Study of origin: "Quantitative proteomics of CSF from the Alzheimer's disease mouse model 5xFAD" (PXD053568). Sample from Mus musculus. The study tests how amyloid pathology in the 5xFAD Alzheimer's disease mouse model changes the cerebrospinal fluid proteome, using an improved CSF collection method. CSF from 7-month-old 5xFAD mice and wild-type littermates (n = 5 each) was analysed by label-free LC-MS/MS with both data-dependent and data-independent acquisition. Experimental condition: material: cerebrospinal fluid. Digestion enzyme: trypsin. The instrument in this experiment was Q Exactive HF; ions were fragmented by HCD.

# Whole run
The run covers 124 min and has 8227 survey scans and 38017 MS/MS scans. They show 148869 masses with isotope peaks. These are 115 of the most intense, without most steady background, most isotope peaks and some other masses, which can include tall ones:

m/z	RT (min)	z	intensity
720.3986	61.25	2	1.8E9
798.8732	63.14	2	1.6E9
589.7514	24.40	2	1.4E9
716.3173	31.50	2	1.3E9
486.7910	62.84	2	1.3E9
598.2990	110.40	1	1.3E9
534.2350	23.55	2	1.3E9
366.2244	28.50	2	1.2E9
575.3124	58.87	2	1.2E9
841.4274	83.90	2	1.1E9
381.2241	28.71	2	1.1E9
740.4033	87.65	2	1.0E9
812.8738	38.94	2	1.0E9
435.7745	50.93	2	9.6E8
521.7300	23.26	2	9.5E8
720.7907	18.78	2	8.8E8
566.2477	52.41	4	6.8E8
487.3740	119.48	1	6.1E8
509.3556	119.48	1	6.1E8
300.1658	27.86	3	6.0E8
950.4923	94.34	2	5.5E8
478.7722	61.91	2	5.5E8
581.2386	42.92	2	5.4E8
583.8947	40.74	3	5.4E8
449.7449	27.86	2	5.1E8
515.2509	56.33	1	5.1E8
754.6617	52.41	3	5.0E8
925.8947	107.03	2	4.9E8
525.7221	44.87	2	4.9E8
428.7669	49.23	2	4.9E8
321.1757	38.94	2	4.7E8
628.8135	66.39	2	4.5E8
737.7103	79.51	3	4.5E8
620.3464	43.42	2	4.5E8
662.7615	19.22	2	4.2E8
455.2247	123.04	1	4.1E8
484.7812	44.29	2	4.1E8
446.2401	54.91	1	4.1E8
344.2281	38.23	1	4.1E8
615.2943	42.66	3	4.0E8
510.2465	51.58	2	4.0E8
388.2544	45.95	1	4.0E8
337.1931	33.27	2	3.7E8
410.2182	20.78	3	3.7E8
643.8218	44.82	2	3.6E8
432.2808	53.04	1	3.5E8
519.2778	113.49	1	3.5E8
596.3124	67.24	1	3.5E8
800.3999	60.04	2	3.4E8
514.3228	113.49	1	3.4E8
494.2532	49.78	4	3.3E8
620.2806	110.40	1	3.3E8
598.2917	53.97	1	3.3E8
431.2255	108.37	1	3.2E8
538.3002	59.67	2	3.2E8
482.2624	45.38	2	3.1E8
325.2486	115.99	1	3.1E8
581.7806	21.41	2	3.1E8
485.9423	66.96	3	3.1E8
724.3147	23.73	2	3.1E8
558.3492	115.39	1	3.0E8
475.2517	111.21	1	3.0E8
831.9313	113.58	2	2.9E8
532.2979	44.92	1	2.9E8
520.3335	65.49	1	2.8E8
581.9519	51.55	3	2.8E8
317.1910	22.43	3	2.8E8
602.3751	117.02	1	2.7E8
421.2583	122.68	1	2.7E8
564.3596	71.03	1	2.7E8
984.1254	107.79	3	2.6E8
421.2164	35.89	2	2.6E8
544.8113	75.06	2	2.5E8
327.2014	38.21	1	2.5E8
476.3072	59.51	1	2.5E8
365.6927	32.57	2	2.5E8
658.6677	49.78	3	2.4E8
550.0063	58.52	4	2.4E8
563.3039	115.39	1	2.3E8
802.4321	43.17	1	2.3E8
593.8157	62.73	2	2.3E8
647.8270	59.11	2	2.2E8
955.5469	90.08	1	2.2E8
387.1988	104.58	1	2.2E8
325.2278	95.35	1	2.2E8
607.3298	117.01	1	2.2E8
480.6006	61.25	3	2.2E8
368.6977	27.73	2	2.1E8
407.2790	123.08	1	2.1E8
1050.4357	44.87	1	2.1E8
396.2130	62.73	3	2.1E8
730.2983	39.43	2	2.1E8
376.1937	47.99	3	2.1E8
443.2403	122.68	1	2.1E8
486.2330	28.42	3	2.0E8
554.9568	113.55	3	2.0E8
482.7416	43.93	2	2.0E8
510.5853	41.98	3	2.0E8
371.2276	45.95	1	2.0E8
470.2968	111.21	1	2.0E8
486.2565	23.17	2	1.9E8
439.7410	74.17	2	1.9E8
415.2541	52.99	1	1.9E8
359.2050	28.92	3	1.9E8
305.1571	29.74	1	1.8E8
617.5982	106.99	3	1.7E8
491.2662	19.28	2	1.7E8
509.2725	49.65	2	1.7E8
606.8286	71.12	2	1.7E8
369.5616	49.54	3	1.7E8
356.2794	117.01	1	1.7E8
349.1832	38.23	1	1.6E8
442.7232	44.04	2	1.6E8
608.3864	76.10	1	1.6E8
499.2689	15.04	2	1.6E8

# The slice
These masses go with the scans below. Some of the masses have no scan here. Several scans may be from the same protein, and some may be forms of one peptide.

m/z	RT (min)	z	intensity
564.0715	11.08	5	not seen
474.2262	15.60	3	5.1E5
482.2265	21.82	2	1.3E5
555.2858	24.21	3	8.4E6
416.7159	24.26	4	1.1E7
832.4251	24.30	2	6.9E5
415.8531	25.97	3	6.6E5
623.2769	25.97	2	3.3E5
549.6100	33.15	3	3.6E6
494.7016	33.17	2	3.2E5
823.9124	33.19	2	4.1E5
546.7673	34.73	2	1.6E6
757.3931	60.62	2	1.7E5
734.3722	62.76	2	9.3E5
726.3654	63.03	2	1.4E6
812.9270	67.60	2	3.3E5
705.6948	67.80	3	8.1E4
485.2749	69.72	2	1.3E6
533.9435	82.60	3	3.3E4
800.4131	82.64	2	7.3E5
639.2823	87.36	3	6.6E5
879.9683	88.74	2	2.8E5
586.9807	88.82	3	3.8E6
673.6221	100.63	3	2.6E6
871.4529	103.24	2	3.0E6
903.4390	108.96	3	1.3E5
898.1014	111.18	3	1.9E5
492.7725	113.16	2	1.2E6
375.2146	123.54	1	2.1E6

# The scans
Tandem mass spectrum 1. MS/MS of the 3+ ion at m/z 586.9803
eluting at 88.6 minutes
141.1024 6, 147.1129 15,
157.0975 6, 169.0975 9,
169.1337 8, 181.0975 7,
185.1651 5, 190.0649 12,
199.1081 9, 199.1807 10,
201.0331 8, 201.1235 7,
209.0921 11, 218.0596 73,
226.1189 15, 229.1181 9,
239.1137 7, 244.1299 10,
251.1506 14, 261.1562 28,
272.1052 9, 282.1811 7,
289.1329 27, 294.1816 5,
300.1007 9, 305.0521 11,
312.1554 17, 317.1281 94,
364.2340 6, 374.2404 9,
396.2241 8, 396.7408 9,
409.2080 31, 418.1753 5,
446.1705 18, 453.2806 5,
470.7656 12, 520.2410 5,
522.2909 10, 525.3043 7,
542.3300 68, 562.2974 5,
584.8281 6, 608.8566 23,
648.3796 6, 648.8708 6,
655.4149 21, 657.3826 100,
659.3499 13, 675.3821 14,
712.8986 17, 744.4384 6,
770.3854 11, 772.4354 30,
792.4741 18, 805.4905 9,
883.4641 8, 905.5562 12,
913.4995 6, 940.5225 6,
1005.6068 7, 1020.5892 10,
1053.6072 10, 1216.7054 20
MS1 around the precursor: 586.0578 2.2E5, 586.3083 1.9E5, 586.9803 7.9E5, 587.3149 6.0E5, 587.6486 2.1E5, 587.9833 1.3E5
Peaks accounted for: y1 +K 147.1129, y2 +N 261.1562, y3 +L 374.2404, y5 +PA 542.3300, y6 +L 655.4149, y7 +H 792.4741, y7++ 396.7408, y8 +I 905.5562, y8++ 453.2806, y9 +D 1020.5892, y11 +PV 1216.7054, y11++ 608.8566, y12++ +P 657.3826, b2 +C(cam)G 218.0596, b3 +V 317.1281, b4 +E 446.1705, y2-NH3 244.1299, y5-NH3 525.3043, y12-H2O++ 648.3796, y12-NH3++ 648.8708, y13-H2O++ 712.8986, a2 190.0649, a3 289.1329, a4 418.1753, internal-PA-CO 141.1024, internal-GV 157.0975, internal-PA 169.0975, internal-VE-CO 201.1235, internal-VE 229.1181, internal-IH 251.1506, internal-LPA 282.1811, internal-PPV 294.1816, internal-PVD 312.1554, internal-IHL 364.2340, internal-PALN 396.2241, internal-PPVD 409.2080, internal-PPVDI 522.2909, internal-PVDIH 562.2974, internal-PPVDIH 659.3499, internal-PVDIHL 675.3821
Match: C(cam)GVEPPVDIHLPALNK
Posterior probability: 99%
Protein: Alpha-1B-glycoprotein (A1bg, Q19LI2)

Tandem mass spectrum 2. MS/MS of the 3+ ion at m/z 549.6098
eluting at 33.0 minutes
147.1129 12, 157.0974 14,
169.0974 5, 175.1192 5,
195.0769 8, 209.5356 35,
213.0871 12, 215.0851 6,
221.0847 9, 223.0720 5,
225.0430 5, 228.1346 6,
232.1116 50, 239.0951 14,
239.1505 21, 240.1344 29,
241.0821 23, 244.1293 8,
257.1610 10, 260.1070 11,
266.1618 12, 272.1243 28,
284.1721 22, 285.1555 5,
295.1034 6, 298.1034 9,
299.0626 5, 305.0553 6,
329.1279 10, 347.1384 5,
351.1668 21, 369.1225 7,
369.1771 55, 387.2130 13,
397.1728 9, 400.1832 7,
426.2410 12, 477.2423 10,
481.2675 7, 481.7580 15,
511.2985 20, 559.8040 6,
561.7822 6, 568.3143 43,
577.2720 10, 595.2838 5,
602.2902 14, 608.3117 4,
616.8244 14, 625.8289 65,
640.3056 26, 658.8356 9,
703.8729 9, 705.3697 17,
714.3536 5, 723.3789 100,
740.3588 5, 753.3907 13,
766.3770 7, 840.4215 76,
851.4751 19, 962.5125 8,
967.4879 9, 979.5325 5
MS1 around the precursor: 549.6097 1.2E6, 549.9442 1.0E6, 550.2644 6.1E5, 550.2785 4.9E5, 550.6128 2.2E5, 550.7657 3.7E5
Peaks accounted for: y1 +K 147.1129, y2 +H 284.1721, y4 +VQ 511.2985, y6 +PD 723.3789, y7 +K 851.4751, y7++ 426.2410, y8 +Q 979.5325, y10++ +GV 568.3143, y11++ +D 625.8289, y13++ +GV 703.8729, b2 +(pyro)-QE 241.0821, b3 +G 298.1034, b4 +V 397.1728, y2-H2O 266.1618, y5-H2O 608.3117, y6-H2O 705.3697, y8-NH3 962.5125, y8-H2O++ 481.2675, y8-NH3++ 481.7580, y10-NH3++ 559.8040, y11-H2O++ 616.8244, b2-H2O 223.0720, a2 213.0871, a4 369.1771, internal-GV 157.0974, internal-VQ 228.1346, internal-QK 257.1610, internal-GVD 272.1243, internal-GVQ 285.1555, internal-DGVQ 400.1832, internal-PDVQH 577.2720
Match: (pyro)-QEGVDGVQKPDVQHK
Posterior probability: 99%
Protein: Alpha-1B-glycoprotein (A1bg, Q19LI2)
Apparently also in the isolation window: C(cam)VSIYSSQR (2+, m/z 550.26): y1 175.1192, b2 260.1070, b3 347.1384, y4 477.2423, y5 640.3056, y6 753.3907, y7 840.4215

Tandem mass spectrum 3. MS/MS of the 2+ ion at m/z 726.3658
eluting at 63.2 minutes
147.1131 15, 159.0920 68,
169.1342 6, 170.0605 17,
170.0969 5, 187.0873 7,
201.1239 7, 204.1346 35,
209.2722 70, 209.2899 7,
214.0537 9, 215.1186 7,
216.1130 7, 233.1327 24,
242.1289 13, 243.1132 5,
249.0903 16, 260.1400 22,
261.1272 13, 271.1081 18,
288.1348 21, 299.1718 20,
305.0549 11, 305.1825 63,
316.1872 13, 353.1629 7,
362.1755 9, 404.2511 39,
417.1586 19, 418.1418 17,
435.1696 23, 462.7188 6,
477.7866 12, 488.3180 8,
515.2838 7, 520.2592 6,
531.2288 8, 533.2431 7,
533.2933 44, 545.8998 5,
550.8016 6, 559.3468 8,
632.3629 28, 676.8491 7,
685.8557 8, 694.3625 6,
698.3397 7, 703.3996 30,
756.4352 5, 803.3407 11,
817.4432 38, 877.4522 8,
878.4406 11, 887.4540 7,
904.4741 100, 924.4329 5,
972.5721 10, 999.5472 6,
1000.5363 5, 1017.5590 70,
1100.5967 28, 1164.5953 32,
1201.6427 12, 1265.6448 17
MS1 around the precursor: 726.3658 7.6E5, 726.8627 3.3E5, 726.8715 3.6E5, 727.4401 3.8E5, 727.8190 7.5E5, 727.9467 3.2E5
Peaks accounted for: y1 +K 147.1131, y2 +G 204.1346, y3 +T 305.1825, y4 +V 404.2511, y5 +E 533.2933, y6 +V 632.3629, y7 +A 703.3996, y8 +N 817.4432, y9 +S 904.4741, y10 +L 1017.5590, y11 +M(ox) 1164.5953, y12 +T 1265.6448, b2 +WT 288.1348, b3 +M(ox) 435.1696, y5-H2O 515.2838, y9-NH3 887.4540, y10-H2O 999.5472, y10-NH3 1000.5363, y11-CH4SO 1100.5967, y12-CH4SO 1201.6427, b3-H2O 417.1586, b7-NH3 803.3407, a2 260.1400, prec-CH4SO++ 694.3625, internal-LS 201.1239, internal-M(ox)L-CO 233.1327, internal-TM(ox) 249.0903, internal-M(ox)L 261.1272, internal-TM(ox)L 362.1755, imm(W) 159.0920
Match: WTM(ox)LSNAVEVTGK
Posterior probability: 99%
Protein: Alpha-1B-glycoprotein (A1bg, Q19LI2)

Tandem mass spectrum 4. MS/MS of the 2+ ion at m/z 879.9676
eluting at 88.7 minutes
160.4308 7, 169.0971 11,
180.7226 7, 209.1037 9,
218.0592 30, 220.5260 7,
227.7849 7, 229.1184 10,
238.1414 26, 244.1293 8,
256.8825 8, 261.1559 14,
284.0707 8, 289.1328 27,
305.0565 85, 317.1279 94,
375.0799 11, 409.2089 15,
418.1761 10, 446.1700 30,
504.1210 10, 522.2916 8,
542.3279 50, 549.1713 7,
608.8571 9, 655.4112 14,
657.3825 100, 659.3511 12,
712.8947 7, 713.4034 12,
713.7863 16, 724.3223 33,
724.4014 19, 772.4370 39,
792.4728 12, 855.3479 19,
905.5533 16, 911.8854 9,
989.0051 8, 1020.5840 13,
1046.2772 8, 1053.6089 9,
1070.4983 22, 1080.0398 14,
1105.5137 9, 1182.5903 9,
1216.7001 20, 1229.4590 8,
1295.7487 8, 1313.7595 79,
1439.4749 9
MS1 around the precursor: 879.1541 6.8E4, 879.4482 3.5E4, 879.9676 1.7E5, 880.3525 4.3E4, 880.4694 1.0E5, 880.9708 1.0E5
The same neutral mass as scan 1, in a different charge state and at about the same time. The peaks in common include that scan's y5, y6, y7, y8, y9, y11, y11++ and y12++.
Peaks accounted for: y2 +NK 261.1559, y5 +PAL 542.3279, y6 +L 655.4112, y7 +H 792.4728, y8 +I 905.5533, y9 +D 1020.5840, y11 +PV 1216.7001, y11++ 608.8571, y12 +P 1313.7595, y12++ 657.3825, b2 +C(cam)G 218.0592, b3 +V 317.1279, b4 +E 446.1700, y2-NH3 244.1293, y12-H2O 1295.7487, y13-H2O++ 712.8947, a3 289.1328, a4 418.1761, internal-PA 169.0971, internal-VE 229.1184, internal-PPVD 409.2089, internal-PPVDI 522.2916, internal-PPVDIH 659.3511
Match: C(cam)GVEPPVDIHLPALNK
Posterior probability: 99%
Protein: Alpha-1B-glycoprotein (A1bg, Q19LI2)

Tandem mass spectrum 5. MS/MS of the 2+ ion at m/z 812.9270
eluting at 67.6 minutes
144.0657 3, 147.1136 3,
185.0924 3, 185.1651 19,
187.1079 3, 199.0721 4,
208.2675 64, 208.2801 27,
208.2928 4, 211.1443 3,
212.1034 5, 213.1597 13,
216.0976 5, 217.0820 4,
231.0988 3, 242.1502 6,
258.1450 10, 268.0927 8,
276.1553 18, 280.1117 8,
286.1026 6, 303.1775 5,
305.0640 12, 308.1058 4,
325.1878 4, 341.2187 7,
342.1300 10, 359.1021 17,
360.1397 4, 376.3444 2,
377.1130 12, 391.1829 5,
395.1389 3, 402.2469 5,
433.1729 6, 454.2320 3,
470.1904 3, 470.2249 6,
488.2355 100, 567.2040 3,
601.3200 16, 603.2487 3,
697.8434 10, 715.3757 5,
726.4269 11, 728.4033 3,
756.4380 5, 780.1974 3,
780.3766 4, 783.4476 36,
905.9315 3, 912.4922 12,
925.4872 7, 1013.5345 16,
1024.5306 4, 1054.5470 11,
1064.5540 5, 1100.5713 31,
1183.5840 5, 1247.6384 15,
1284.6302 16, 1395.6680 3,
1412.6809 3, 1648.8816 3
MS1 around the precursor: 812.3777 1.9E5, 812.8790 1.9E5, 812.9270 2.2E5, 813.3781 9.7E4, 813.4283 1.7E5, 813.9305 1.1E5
Peaks accounted for: y1 +K 147.1136, y2 +E 276.1553, y3 +D 391.1829, y4 +P 488.2355, y5 +L 601.3200, y9 1054.5470, y10 +E 1183.5840, y11 +T 1284.6302, y12 +Q 1412.6809, b2 +VL 213.1597, b3 +Q 341.2187, b9 1024.5306, y2-H2O 258.1450, y4-H2O 470.2249, y12-NH3 1395.6680, y12-H2O++ 697.8434, a2 185.1651, internal-NPL 325.1878, internal-PDE 342.1300, internal-TEE 360.1397, internal-ENPL 454.2320, internal-EENP 470.1904
Match: VLQTEENPLLPDEK
Posterior probability: 99%
Protein: Ecto-ADP-ribosyltransferase 3 (Art3, Q8R2G4)

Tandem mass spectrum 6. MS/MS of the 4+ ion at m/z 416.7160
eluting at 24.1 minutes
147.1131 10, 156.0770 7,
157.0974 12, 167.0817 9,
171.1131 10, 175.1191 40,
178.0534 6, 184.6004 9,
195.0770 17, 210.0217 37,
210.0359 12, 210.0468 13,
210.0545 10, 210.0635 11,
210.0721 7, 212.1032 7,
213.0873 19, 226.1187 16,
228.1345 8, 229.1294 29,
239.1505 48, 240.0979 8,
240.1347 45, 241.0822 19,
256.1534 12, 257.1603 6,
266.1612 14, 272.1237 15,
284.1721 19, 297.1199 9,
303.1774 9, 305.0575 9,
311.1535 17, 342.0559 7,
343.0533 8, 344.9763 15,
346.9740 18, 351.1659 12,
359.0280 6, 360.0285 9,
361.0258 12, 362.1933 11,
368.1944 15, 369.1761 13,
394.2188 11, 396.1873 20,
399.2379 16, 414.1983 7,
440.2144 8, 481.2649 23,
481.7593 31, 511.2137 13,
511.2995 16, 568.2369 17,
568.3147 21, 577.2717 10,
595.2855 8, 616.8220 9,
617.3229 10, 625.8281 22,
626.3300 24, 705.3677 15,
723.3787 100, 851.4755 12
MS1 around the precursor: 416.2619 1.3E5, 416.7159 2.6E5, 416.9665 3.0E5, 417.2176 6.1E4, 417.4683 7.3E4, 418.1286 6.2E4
Relative to scan 2, the neutral mass is about 17.03 Da heavier. Shared peaks include scan 2's y1, y2, y4, y6, y7, y10++ and y11++. Moved by the same mass: that scan's b4 to 414.1983.
Peaks accounted for: y1 +K 147.1131, y2 +H 284.1721, y4 +VQ 511.2995, y4++ 256.1534, y5 +D 626.3300, y6 +P 723.3787, y6++ 362.1933, y7 +K 851.4755, y10++ +GVQ 568.3147, y11++ +D 625.8281, b4 414.1983, y2-H2O 266.1612, y3-H2O 394.2188, y6-H2O 705.3677, y8-H2O++ 481.2649, y8-NH3++ 481.7593, y11-H2O++ 616.8220, b2-H2O 240.0979, b2-NH3 241.0822, b3-H2O 297.1199, b4-H2O 396.1873, b5-H2O 511.2137, b6-H2O 568.2369, internal-GV 157.0974, internal-PD 213.0873, internal-VQ 228.1345, internal-QK 257.1603, internal-GVD 272.1237, internal-PDVQ 440.2144, internal-PDVQH 577.2717, y11-H2O++ iso1 617.3229
Match: QEGVDGVQKPDVQHK
Posterior probability: 99%
Protein: Alpha-1B-glycoprotein (A1bg, Q19LI2)

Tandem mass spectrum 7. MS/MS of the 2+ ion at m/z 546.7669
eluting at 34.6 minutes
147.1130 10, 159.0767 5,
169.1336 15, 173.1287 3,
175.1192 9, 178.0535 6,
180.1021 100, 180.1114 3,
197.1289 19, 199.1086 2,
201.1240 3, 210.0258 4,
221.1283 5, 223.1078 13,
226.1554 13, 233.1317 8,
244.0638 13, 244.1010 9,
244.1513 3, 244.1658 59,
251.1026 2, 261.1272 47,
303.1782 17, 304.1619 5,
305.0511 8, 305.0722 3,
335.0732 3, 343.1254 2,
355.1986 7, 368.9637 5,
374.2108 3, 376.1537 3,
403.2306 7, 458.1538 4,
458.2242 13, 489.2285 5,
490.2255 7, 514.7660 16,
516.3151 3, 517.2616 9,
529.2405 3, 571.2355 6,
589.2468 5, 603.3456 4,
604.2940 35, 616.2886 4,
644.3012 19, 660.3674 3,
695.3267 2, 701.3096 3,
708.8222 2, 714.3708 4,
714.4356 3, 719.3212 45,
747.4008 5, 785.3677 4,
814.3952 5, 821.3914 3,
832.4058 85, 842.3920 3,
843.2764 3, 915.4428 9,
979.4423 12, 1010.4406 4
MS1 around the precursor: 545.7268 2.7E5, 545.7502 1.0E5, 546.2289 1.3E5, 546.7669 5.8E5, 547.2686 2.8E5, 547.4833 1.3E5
Peaks accounted for: y1 +K 147.1130, y2 +P 244.1658, y5 +GSE 517.2616, y6 +S 604.2940, y7 +D 719.3212, y8 +L 832.4058, y9 +M(ox) 979.4423, y9++ 490.2255, b2 +LM(ox) 261.1272, b3 +L 374.2108, y2-H2O 226.1554, y3-H2O 355.1986, y7-H2O 701.3096, y8-H2O 814.3952, y9-CH4SO 915.4428, y9-CH4SO++ 458.2242, b2-CH4SO 197.1289, b8-CH4SO 785.3677, a2 233.1317, prec-CH4SO++ 514.7660, internal-M(ox)LD 376.1537
Match: LM(ox)LDSGSEPK
Posterior probability: 99%
Protein: Alpha-1B-glycoprotein (A1bg, Q19LI2)

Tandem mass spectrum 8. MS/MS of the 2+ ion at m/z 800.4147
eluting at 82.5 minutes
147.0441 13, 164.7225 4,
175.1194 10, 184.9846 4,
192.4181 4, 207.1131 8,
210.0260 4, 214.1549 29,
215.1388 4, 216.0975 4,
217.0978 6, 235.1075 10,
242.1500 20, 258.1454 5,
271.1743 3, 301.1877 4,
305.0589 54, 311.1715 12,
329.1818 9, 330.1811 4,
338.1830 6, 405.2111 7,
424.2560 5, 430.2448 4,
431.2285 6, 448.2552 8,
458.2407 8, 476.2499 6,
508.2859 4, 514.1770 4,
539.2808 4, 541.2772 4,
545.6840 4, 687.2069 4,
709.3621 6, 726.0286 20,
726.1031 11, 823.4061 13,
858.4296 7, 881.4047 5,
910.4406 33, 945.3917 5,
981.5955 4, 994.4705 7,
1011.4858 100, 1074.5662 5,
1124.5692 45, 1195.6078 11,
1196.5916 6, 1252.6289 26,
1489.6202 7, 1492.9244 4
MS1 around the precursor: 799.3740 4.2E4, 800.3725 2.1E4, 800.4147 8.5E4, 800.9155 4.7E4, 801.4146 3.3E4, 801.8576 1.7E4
Peaks accounted for: y1 +R 175.1194, y2 +Y 338.1830, y4 +GI 508.2859, y6 +NS 709.3621, y7 +N 823.4061, y8 +S 910.4406, y9 +T 1011.4858, y10 +I 1124.5692, y11 +A 1195.6078, y12 +G 1252.6289, b2 +FS 235.1075, b4 +LG 405.2111, b5 +A 476.2499, b2-H2O 217.0978, b3-H2O 330.1811, b5-H2O 458.2407, a2 207.1131, a5 448.2552, internal-IT 215.1388, internal-LGA 242.1500, internal-SLG 258.1454, internal-SLGA 329.1818
Match: FSLGAITSNNSGIYR
Posterior probability: 99%
Protein: Alpha-1B-glycoprotein (A1bg, Q19LI2)

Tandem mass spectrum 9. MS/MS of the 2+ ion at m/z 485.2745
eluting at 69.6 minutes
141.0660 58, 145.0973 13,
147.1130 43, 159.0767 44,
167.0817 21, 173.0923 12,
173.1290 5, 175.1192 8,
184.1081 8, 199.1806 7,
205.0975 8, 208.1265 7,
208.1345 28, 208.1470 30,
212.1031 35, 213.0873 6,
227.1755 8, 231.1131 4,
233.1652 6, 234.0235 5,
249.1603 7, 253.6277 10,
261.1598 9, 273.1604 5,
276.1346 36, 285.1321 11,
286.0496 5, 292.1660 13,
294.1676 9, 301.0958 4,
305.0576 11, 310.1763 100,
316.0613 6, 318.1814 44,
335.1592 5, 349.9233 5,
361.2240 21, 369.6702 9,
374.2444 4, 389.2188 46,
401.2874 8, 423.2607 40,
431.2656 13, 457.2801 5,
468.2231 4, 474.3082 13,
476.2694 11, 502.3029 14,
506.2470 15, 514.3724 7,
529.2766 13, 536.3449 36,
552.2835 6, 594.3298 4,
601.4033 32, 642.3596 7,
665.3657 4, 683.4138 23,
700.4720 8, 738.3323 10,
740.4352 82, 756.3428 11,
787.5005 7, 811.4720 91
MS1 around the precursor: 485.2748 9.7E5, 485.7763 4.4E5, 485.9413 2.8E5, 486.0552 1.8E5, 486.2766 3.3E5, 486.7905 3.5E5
Peaks accounted for: y1 +K 147.1130, y2 +Y 310.1763, y3 +I 423.2607, y4 +L 536.3449, y5 +F 683.4138, y6 +G 740.4352, y7 +A 811.4720, b2 +GT 159.0767, y2-H2O 292.1660, b2-H2O 141.0660, b3-H2O 212.1031, b6-H2O 529.2766, b7-H2O 642.3596, prec-H2O++ 476.2694, internal-TA-CO 145.0973, internal-TA 173.0923, internal-LI-CO 199.1806, internal-GF 205.0975, internal-LI 227.1755, internal-FL-CO 233.1652, internal-FL 261.1598, internal-AGF 276.1346, internal-GFL 318.1814, internal-FLI 374.2444, internal-AGFL 389.2188, internal-GFLI 431.2656
Match: GTAGFLIYK
Posterior probability: 99%
Protein: Alpha-1B-glycoprotein (A1bg, Q19LI2)

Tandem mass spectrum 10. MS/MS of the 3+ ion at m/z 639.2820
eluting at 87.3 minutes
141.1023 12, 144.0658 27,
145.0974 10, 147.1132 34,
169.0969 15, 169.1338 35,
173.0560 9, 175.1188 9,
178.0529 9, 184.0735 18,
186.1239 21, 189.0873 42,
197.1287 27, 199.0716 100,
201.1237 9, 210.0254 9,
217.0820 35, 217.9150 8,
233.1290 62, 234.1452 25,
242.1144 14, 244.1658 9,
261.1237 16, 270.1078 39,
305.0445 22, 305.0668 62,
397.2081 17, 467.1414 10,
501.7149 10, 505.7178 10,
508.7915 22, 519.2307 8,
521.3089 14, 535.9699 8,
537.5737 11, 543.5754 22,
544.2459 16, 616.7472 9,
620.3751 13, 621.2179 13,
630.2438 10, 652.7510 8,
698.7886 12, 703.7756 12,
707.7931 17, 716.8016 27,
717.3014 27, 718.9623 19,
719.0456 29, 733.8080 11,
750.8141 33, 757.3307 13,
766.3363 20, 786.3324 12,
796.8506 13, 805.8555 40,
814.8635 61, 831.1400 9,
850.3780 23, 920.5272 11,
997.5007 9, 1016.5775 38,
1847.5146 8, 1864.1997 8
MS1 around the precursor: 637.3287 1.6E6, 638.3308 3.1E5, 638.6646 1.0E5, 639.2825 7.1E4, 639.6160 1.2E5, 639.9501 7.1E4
Peaks accounted for: y1 +K 147.1132, y2 +S 234.1452, y3 +Y 397.2081, y12++ 716.8016, y13++ +V 766.3363, y14++ +P 814.8635, y14+++ 543.5754, y15++ +A 850.3780, b2 +DT 217.0820, y12-H2O++ 707.7931, y13-H2O++ 757.3307, y14-H2O++ 805.8555, b2-H2O 199.0716, b3-H2O 270.1078, a2 189.0873, y12++ iso1 717.3014
Match: DTAPVLDSDGSYFIYSK with a calcium ion in place of two protons (+37.947 Da) (unlocalised)
Posterior probability: 40%
Protein: Immunoglobulin heavy constant gamma 2B (Ighg2b, P01867), if the peptide is right

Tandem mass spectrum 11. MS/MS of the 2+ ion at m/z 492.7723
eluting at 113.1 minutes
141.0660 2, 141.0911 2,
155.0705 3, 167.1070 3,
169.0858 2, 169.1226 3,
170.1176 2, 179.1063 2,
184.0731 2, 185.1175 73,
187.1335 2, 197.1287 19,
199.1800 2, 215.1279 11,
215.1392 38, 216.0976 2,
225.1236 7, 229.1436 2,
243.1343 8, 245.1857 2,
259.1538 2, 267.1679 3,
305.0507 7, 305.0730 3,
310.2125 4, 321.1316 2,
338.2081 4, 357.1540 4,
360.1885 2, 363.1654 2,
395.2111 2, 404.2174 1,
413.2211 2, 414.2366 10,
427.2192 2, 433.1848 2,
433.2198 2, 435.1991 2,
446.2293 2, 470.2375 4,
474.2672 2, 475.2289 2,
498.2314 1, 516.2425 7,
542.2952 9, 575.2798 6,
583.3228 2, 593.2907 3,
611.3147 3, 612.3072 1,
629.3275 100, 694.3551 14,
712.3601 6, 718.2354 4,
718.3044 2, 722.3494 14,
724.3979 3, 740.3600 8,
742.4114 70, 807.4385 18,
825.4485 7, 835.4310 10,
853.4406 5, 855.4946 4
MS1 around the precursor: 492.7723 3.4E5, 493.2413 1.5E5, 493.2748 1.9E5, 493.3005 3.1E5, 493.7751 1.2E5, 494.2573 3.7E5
Peaks accounted for: y3 +AE(cam)K 404.2174, y5 +QP 629.3275, y6 +I 742.4114, y7 +I 855.4946, b2 +EI 243.1343, y5-H2O 611.3147, y6-H2O 724.3979, b2-H2O 225.1236, b3-H2O 338.2081, a2 215.1392
Match: EIIQPAE(cam)K
Posterior probability: 45%
Next best: EIIQPAEK(cam) - 15%
The site of the modification is ambiguous.
Protein: Periostin (Postn, Q62009), if the peptide is right

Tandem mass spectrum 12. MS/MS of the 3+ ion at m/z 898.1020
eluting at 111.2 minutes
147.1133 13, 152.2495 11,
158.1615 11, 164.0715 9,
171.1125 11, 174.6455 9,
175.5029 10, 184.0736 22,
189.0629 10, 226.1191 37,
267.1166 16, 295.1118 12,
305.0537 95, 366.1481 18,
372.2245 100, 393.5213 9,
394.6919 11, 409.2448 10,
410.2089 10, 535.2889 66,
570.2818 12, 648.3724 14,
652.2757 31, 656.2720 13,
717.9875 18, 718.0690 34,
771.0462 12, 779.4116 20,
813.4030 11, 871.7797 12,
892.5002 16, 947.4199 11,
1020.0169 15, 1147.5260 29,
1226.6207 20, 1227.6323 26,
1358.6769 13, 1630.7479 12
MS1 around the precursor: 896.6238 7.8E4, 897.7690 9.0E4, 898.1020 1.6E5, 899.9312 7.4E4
Peaks accounted for: y1 +K 147.1133, y3 +PQ 372.2245, y4 +Y 535.2889, y5 +I 648.3724, y6 +M 779.4116, y7 +L 892.5002, y10 +GNY 1226.6207, y17++ 1020.0169, b2 +MY 295.1118, b3 +A 366.1481, b6 +SQA 652.2757, b9 +PPT 947.4199, a2 267.1166, internal-PQ 226.1191, internal-PPTL 409.2448, y10 iso1 1227.6323
Match: MYASQAPPTLC(cam)LMGNYLMIYPQK picked at isotope +2
Posterior probability: 99%
Protein: Alpha-1B-glycoprotein (A1bg, Q19LI2)

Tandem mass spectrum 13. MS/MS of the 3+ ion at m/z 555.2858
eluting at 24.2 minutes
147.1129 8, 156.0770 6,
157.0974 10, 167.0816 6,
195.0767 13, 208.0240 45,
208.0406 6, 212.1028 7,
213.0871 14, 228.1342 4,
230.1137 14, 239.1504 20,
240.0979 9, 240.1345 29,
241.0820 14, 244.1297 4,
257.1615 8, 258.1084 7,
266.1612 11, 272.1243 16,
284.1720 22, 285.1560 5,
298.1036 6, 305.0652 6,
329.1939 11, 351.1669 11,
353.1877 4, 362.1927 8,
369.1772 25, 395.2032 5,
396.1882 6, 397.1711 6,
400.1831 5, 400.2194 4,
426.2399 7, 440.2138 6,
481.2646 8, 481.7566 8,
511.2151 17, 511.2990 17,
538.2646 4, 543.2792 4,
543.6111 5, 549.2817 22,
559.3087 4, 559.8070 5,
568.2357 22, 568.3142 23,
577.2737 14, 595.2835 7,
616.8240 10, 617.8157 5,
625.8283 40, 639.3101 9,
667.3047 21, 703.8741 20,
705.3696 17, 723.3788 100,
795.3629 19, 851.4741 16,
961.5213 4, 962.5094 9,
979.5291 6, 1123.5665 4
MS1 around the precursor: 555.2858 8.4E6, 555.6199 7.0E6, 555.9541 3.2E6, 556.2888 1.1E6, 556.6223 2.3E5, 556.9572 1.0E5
Same neutral mass as scan 6, in a different charge state and at about the same time. Recurring here: that scan's y1, y2, y4, y6, y6++, y7, y10++ and y11++.
Peaks accounted for: y1 +K 147.1129, y2 +H 284.1720, y4 +VQ 511.2990, y6 +PD 723.3788, y6++ 362.1927, y7 +K 851.4741, y7++ 426.2399, y8 +Q 979.5291, y10++ +GV 568.3142, y11++ +D 625.8283, y13++ +GV 703.8741, b2 +QE 258.1084, b11++ 577.2737, y2-H2O 266.1612, y3-NH3 395.2032, y6-H2O 705.3696, y6-H2O++ 353.1877, y8-H2O 961.5213, y8-NH3 962.5094, y8-H2O++ 481.2646, y8-NH3++ 481.7566, y10-H2O++ 559.3087, y10-NH3++ 559.8070, y11-H2O++ 616.8240, b2-H2O 240.0979, b2-NH3 241.0820, b3-NH3 298.1036, b4-H2O 396.1882, b4-NH3 397.1711, b5-H2O 511.2151, b6-H2O 568.2357, b7-H2O 667.3047, b8-H2O 795.3629, a2 230.1137, prec-H2O+++ 549.2817, internal-GV 157.0974, internal-PD 213.0871, internal-VQ 228.1342, internal-QK 257.1615, internal-GVD 272.1243, internal-GVQ 285.1560, internal-DGVQ 400.1831, internal-PDVQ 440.2138
Match: QEGVDGVQKPDVQHK
Posterior probability: 99%
Protein: Alpha-1B-glycoprotein (A1bg, Q19LI2)

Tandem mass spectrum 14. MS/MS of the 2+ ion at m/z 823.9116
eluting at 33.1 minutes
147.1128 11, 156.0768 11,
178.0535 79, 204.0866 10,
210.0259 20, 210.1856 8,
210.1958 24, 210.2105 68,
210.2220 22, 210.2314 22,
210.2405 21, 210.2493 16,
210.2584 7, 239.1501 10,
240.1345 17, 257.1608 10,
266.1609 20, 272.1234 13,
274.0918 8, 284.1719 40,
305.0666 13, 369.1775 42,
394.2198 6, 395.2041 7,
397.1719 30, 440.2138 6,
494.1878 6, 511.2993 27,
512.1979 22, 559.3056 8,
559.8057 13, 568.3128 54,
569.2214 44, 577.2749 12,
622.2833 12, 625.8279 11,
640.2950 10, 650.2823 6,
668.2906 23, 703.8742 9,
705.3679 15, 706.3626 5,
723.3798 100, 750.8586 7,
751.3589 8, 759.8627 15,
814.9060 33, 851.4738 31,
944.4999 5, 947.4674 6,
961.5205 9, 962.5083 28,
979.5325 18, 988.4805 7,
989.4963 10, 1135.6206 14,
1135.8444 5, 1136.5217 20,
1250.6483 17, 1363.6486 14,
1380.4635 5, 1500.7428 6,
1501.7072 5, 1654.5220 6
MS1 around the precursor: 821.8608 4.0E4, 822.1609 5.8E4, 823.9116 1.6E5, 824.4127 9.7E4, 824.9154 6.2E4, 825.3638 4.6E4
Same neutral mass as scan 2, in a different charge state and at about the same time. The peaks in common include that scan's y2, y4, y6, y7, y8, y10++, y11++ and y13++.
Peaks accounted for: y1 +K 147.1128, y2 +H 284.1719, y4 +VQ 511.2993, y6 +PD 723.3798, y7 +K 851.4738, y8 +Q 979.5325, y10 +GV 1135.6206, y10++ 568.3128, y11 +D 1250.6483, y11++ 625.8279, y13++ +GV 703.8742, b4 397.1719, b5 +D 512.1979, b6 +G 569.2214, b7 +V 668.2906, b11 1136.5217, b13 +VQ 1363.6486, b14++ +H 750.8586, y2-H2O 266.1609, y3-H2O 394.2198, y3-NH3 395.2041, y6-H2O 705.3679, y8-H2O 961.5205, y8-NH3 962.5083, y10-H2O++ 559.3056, y10-NH3++ 559.8057, b5-H2O 494.1878, b7-H2O 650.2823, a4 369.1775, a7 640.2950, prec-H2O++ 814.9060, internal-QK 257.1608, internal-GVD 272.1234, internal-PDVQ 440.2138, internal-PDVQH 577.2749, b14++ iso1 751.3589
Match: (pyro)-QEGVDGVQKPDVQHK
Posterior probability: 99%
Protein: Alpha-1B-glycoprotein (A1bg, Q19LI2)

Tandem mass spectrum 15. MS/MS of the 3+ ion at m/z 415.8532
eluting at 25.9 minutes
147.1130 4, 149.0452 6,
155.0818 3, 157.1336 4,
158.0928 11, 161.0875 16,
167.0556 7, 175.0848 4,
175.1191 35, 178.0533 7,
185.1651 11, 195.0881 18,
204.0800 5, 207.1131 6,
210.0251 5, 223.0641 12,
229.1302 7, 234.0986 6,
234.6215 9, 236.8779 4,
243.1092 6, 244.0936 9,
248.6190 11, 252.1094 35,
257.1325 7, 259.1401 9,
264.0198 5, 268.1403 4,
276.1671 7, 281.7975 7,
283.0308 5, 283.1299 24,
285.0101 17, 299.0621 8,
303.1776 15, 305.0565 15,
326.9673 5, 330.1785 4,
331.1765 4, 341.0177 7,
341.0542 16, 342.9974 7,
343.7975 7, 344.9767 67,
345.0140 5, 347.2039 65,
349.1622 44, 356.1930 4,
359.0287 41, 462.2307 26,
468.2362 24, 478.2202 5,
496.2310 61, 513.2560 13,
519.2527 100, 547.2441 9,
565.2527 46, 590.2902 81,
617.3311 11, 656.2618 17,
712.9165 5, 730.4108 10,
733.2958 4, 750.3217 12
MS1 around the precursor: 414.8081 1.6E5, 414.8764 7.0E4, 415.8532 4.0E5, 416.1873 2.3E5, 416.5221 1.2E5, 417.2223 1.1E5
Peaks accounted for: y1 +R 175.1191, y2 +T 276.1671, y3 +A 347.2039, y4 +D 462.2307, y5 +G 519.2527, y6 +A 590.2902, y7 +C(cam) 750.3217, b2 +HG 195.0881, b3 +G 252.1094, b4 +P 349.1622, b4++ 175.0848, b5 +F 496.2310, b5++ 248.6190, b6 +C(cam) 656.2618, y1-NH3 158.0928, y2-NH3 259.1401, y3-NH3 330.1785, y7-NH3 733.2958, b3-H2O 234.0986, b5-H2O 478.2202, a5 468.2362, internal-GP 155.0818, internal-AGD 244.0936
Match: HGGPFC(cam)AGDATR
Posterior probability: 99%
Protein: Properdin (Cfp, P11680)

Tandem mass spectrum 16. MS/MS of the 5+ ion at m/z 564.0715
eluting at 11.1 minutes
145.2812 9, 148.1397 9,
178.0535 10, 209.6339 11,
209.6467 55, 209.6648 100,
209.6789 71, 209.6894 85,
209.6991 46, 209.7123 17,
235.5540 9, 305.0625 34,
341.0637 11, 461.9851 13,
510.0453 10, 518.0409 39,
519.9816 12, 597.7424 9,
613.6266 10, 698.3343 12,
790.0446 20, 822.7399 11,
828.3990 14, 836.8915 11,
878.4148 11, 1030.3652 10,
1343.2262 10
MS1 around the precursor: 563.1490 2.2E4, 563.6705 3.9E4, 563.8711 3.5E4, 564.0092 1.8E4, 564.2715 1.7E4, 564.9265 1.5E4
Peaks accounted for: no assignments
Match: no peptide assigned

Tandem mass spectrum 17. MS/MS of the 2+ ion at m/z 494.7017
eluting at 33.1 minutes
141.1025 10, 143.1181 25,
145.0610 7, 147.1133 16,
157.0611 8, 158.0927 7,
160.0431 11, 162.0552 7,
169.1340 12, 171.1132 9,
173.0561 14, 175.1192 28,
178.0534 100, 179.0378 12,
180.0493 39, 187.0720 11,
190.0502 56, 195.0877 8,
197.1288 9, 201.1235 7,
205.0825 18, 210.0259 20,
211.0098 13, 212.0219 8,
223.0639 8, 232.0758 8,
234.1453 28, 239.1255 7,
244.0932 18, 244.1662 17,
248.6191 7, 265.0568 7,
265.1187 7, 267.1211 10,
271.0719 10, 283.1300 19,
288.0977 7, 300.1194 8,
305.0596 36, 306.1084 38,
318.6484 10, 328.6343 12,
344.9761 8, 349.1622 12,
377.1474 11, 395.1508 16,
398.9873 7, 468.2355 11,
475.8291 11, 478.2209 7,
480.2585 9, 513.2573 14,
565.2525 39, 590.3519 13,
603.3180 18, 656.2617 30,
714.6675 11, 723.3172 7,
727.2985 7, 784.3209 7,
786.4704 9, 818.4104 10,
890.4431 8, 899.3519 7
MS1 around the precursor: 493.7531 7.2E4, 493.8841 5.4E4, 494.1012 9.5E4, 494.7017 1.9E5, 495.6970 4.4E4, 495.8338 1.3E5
Compared with scan 15, this peptide measures about 257.15 Da lighter. Shared peaks include scan 15's b2, b4, b5++ and b6. Shifted by that mass: that scan's y4 to 205.0825 (y2 here).
Peaks accounted for: y2 +DA 205.0825, b2 +HG 195.0877, b4 +GP 349.1622, b5++ +F 248.6191, b6 +C(cam) 656.2617, b6++ 328.6343, b7 +A 727.2985, b8 +G 784.3209, b9 +D 899.3519, y2-H2O 187.0720, y3-H2O 244.0932, b5-H2O 478.2209
Match: HGGPFC(cam)AGDA
Posterior probability: 90%
Protein: Properdin (Cfp, P11680)

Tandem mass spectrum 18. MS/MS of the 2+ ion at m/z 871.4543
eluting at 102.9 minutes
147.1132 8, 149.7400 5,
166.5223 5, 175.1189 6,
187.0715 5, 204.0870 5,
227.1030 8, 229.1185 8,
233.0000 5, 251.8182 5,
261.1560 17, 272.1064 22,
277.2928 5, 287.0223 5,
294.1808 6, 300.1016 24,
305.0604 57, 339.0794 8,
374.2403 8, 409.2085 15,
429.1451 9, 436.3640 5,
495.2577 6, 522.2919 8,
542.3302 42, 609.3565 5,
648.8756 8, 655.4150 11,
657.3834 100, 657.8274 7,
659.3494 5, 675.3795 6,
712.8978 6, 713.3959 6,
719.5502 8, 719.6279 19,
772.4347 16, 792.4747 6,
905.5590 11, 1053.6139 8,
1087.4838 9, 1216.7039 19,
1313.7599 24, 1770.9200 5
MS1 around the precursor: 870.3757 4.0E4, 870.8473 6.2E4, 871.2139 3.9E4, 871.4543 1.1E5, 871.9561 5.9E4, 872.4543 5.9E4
Compared with scan 1, this peptide measures about 17.03 Da lighter. Shared peaks include scan 1's y2, y3, y5, y6, y7, y8, y11 and y12++. Shifted by that mass: that scan's b3 to 300.1016, b4 to 429.1451.
Peaks accounted for: y1 +K 147.1132, y2 +N 261.1560, y3 +L 374.2403, y5 +PA 542.3302, y6 +L 655.4150, y7 +H 792.4747, y8 +I 905.5590, y11 +PVD 1216.7039, y12 +P 1313.7599, y12++ 657.3834, b3 +C(pyrocam)GV 300.1016, b4 +E 429.1451, b10 1087.4838, y12-NH3++ 648.8756, y13-H2O++ 712.8978, y13-NH3++ 713.3959, a3 272.1064, internal-EP 227.1030, internal-VE 229.1185, internal-PPV 294.1808, internal-PPVD 409.2085, internal-PPVDI 522.2919, internal-PPVDIH 659.3494, internal-PVDIHL 675.3795
Match: C(pyrocam)GVEPPVDIHLPALNK
Posterior probability: 70%
Protein: Alpha-1B-glycoprotein (A1bg, Q19LI2), if the peptide is right

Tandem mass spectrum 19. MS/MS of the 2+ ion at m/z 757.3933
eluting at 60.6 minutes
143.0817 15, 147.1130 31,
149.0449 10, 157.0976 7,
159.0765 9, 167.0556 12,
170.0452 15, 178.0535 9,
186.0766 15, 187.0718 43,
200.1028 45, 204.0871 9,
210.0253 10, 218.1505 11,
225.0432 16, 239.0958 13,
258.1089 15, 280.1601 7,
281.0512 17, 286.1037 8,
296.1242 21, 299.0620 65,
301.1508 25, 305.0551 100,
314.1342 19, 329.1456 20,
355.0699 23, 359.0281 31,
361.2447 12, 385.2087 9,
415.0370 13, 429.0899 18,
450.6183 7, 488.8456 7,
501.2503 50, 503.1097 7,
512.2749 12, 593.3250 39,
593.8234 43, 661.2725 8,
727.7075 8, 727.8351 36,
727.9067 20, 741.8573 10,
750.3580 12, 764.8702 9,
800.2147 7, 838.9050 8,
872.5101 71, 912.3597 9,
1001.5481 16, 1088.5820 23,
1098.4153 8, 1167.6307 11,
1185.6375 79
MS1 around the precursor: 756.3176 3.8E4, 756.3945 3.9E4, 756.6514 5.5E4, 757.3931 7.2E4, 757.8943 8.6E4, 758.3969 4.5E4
Peaks accounted for: y1 +K 147.1130, y3 +TI 361.2447, y8 872.5101, y9 +E 1001.5481, y10 +S 1088.5820, y11 +P 1185.6375, y11++ 593.3250, b2 +AA 143.0817, b3 +G 200.1028, b4 +E 329.1456, y11-H2O 1167.6307, a4 301.1508, internal-AGE 258.1089, internal-EPS-H2O 296.1242, internal-EPS 314.1342, internal-PSDIV 512.2749, y11++ iso1 593.8234
Match: AAGEPSEPSDIVTIK
Posterior probability: 99%
Protein: Alpha-1B-glycoprotein (A1bg, Q19LI2)

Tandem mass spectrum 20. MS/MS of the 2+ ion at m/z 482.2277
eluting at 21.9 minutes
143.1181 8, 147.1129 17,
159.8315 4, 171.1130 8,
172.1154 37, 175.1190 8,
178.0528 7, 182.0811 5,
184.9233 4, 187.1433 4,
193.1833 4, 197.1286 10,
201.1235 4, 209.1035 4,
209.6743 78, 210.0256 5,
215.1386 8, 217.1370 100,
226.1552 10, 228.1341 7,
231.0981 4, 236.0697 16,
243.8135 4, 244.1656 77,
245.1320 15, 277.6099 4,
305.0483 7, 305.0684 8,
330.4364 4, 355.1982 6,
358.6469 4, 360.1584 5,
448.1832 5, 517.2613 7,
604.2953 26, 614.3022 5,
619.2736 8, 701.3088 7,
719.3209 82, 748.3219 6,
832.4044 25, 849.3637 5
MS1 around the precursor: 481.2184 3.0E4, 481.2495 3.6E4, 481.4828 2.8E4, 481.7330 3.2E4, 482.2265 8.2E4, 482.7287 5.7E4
Compared with scan 7, the neutral mass is about 129.08 Da lighter. The peaks in common include that scan's y1, y2, y5, y6, y7 and y8. Shifted by that mass: that scan's b3 to 245.1320 (b2 here).
Peaks accounted for: y1 +K 147.1129, y2 +P 244.1656, y5 +GSE 517.2613, y6 +S 604.2953, y7 +D 719.3209, y8 +L 832.4044, b2 +ML 245.1320, b3 +D 360.1584, y2-H2O 226.1552, y3-H2O 355.1982, y7-H2O 701.3088, a2 217.1370
Match: MLDSGSEPK
Posterior probability: 99%
Protein: Alpha-1B-glycoprotein (A1bg, Q19LI2)

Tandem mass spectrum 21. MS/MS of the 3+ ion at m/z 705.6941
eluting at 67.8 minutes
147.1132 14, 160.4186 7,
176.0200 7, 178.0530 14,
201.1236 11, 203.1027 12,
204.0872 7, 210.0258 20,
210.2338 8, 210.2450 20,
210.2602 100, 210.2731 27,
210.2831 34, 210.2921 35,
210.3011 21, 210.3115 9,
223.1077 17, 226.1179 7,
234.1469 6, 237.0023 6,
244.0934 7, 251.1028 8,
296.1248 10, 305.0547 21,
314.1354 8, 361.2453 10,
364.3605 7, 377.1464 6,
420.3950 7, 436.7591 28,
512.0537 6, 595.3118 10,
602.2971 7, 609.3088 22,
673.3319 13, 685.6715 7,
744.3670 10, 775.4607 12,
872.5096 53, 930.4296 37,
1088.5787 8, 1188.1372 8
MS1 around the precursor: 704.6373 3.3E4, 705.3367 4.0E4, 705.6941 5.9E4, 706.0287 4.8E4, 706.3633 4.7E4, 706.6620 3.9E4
Against scan 19, this peptide measures about 601.29 Da heavier. Shared peaks include scan 19's y1, y3, y8 and y10. Shifted by that mass: scan 19's b2 to 744.3670 (b7 here), b4 to 930.4296 (b9 here).
Peaks accounted for: y1 +K 147.1132, y3 +TI 361.2453, y7 775.4607, y8 +P 872.5096, y8++ 436.7591, y10 +SE 1088.5787, b2 +SY 251.1028, b5 +LTH 602.2971, b6 +A 673.3319, b7 +A 744.3670, b9 +GE 930.4296, a2 223.1077, internal-EPS-H2O 296.1248, internal-EPS 314.1354
Match: SYLTHAAGEPSEPSDIVTIK
Posterior probability: 99%
Protein: Alpha-1B-glycoprotein (A1bg, Q19LI2)

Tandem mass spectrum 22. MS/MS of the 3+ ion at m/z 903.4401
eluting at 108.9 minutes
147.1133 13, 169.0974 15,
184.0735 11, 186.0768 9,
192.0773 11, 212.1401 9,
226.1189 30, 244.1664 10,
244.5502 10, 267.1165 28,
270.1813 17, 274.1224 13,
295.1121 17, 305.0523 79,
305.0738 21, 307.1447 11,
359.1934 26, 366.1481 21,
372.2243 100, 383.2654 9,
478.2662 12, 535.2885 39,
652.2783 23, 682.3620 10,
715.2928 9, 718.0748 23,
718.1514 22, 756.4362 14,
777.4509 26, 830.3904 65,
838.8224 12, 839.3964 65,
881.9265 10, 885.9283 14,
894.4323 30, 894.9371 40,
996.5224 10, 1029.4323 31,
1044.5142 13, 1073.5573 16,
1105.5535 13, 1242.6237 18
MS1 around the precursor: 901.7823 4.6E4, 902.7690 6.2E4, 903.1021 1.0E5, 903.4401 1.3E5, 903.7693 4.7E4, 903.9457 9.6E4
Peaks accounted for: y1 +K 147.1133, y3 +PQ 372.2243, y4 +Y 535.2885, y10 1242.6237, b2 +MY 295.1121, b3 +A 366.1481, b6 +SQA 652.2783, a2 267.1165, internal-PPTLC(cam)L 682.3620
Match: MYASQAPPTLC(cam)LMGNYLM(ox)IYPQK picked at isotope +2
Posterior probability: 90%
Protein: Alpha-1B-glycoprotein (A1bg, Q19LI2)

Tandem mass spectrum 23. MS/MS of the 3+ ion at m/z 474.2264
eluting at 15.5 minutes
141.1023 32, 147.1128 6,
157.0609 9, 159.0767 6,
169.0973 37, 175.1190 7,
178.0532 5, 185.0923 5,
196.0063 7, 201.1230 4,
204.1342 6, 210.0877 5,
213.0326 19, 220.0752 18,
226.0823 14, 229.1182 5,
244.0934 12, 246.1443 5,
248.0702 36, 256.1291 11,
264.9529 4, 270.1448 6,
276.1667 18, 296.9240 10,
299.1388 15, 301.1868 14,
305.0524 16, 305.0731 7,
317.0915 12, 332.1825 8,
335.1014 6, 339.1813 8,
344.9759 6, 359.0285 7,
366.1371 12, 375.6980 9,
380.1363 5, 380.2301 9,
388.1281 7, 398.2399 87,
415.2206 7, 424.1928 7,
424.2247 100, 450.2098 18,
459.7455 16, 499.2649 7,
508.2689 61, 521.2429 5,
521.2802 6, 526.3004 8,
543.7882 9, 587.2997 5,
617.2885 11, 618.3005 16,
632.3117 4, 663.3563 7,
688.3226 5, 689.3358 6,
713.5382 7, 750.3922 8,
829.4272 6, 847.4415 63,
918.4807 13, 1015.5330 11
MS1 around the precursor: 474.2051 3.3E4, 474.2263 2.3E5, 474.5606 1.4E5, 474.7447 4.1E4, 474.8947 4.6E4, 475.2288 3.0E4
Peaks accounted for: y1 +K 147.1128, y2 +G 204.1342, y3 +P 301.1868, y4 +P 398.2399, y5 +Q 526.3004, y6 +H 663.3563, y6++ 332.1825, y7 +S 750.3922, y7++ 375.6980, y8 +P 847.4415, y8++ 424.2247, y9 +A 918.4807, y9++ 459.7455, y10 +P 1015.5330, y10++ 508.2689, y11++ +A 543.7882, y12++ +S 587.2997, b2 +SC(cam) 248.0702, b3 +S 335.1014, y4-H2O 380.2301, y8-H2O 829.4272, y8-H2O++ 415.2206, y10-H2O++ 499.2649, b3-H2O 317.0915, b4-H2O 388.1281, a2 220.0752, internal-AP-CO 141.1023, internal-SA 159.0767, internal-AP 169.0973, internal-PS 185.0923, internal-SAP 256.1291, internal-PSHQ 450.2098, internal-PAPSHQ 618.3005
Match: SC(cam)SAPAPSHQPPGK
Posterior probability: 99%
Protein: Properdin (Cfp, P11680)

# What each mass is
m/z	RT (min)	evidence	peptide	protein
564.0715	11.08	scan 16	unknown	-
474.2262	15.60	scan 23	SC(cam)SAPAPSHQPPGK	Cfp
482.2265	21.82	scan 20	MLDSGSEPK	A1bg
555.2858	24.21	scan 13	QEGVDGVQKPDVQHK	A1bg
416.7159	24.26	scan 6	QEGVDGVQKPDVQHK	A1bg
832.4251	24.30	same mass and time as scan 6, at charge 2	QEGVDGVQKPDVQHK	A1bg
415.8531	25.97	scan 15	HGGPFC(cam)AGDATR	Cfp
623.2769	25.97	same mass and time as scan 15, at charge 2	HGGPFC(cam)AGDATR	Cfp
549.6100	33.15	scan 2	(pyro)-QEGVDGVQKPDVQHK	A1bg
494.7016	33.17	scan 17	HGGPFC(cam)AGDA	Cfp
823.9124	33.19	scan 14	(pyro)-QEGVDGVQKPDVQHK	A1bg
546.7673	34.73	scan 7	LM(ox)LDSGSEPK	A1bg
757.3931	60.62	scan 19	AAGEPSEPSDIVTIK	A1bg
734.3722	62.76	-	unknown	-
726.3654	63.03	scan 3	WTM(ox)LSNAVEVTGK	A1bg
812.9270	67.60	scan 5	VLQTEENPLLPDEK	Art3
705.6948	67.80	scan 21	SYLTHAAGEPSEPSDIVTIK	A1bg
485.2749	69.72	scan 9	GTAGFLIYK	A1bg
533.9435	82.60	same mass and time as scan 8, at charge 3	FSLGAITSNNSGIYR	A1bg
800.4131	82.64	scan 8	FSLGAITSNNSGIYR	A1bg
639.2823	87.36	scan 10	DTAPVLDSDGSYFIYSK with a calcium ion in place of two protons (+37.947 Da) (unlocalised) (only a guess)	Ighg2b, if the peptide is right
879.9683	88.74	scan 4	C(cam)GVEPPVDIHLPALNK	A1bg
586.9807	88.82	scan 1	C(cam)GVEPPVDIHLPALNK	A1bg
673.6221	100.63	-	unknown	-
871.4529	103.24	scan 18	C(pyrocam)GVEPPVDIHLPALNK (uncertain)	A1bg, if the peptide is right
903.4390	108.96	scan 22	MYASQAPPTLC(cam)LMGNYLM(ox)IYPQK picked at isotope +2	A1bg
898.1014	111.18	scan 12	MYASQAPPTLC(cam)LMGNYLMIYPQK picked at isotope +2	A1bg
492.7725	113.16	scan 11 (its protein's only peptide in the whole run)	EIIQPAE(cam)K (only a guess)	Postn, if the peptide is right (rests on one peptide)
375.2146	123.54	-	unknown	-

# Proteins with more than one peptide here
- Scans 1, 2, 3, 4, 6, 7, 8, 9, 12, 13, 14, 19, 20, 21 and 22: 10 peptides of Alpha-1B-glycoprotein (A1bg, Q19LI2). These scans cover residues 21-30, 81-95, 98-126, 166-189 and 196-238 of its 512 residues. Scan 18 may belong here too.
- Scans 15, 17 and 23: 3 peptides of Properdin (Cfp, P11680). These scans cover residues 219-232 and 287-298 of its 464 residues.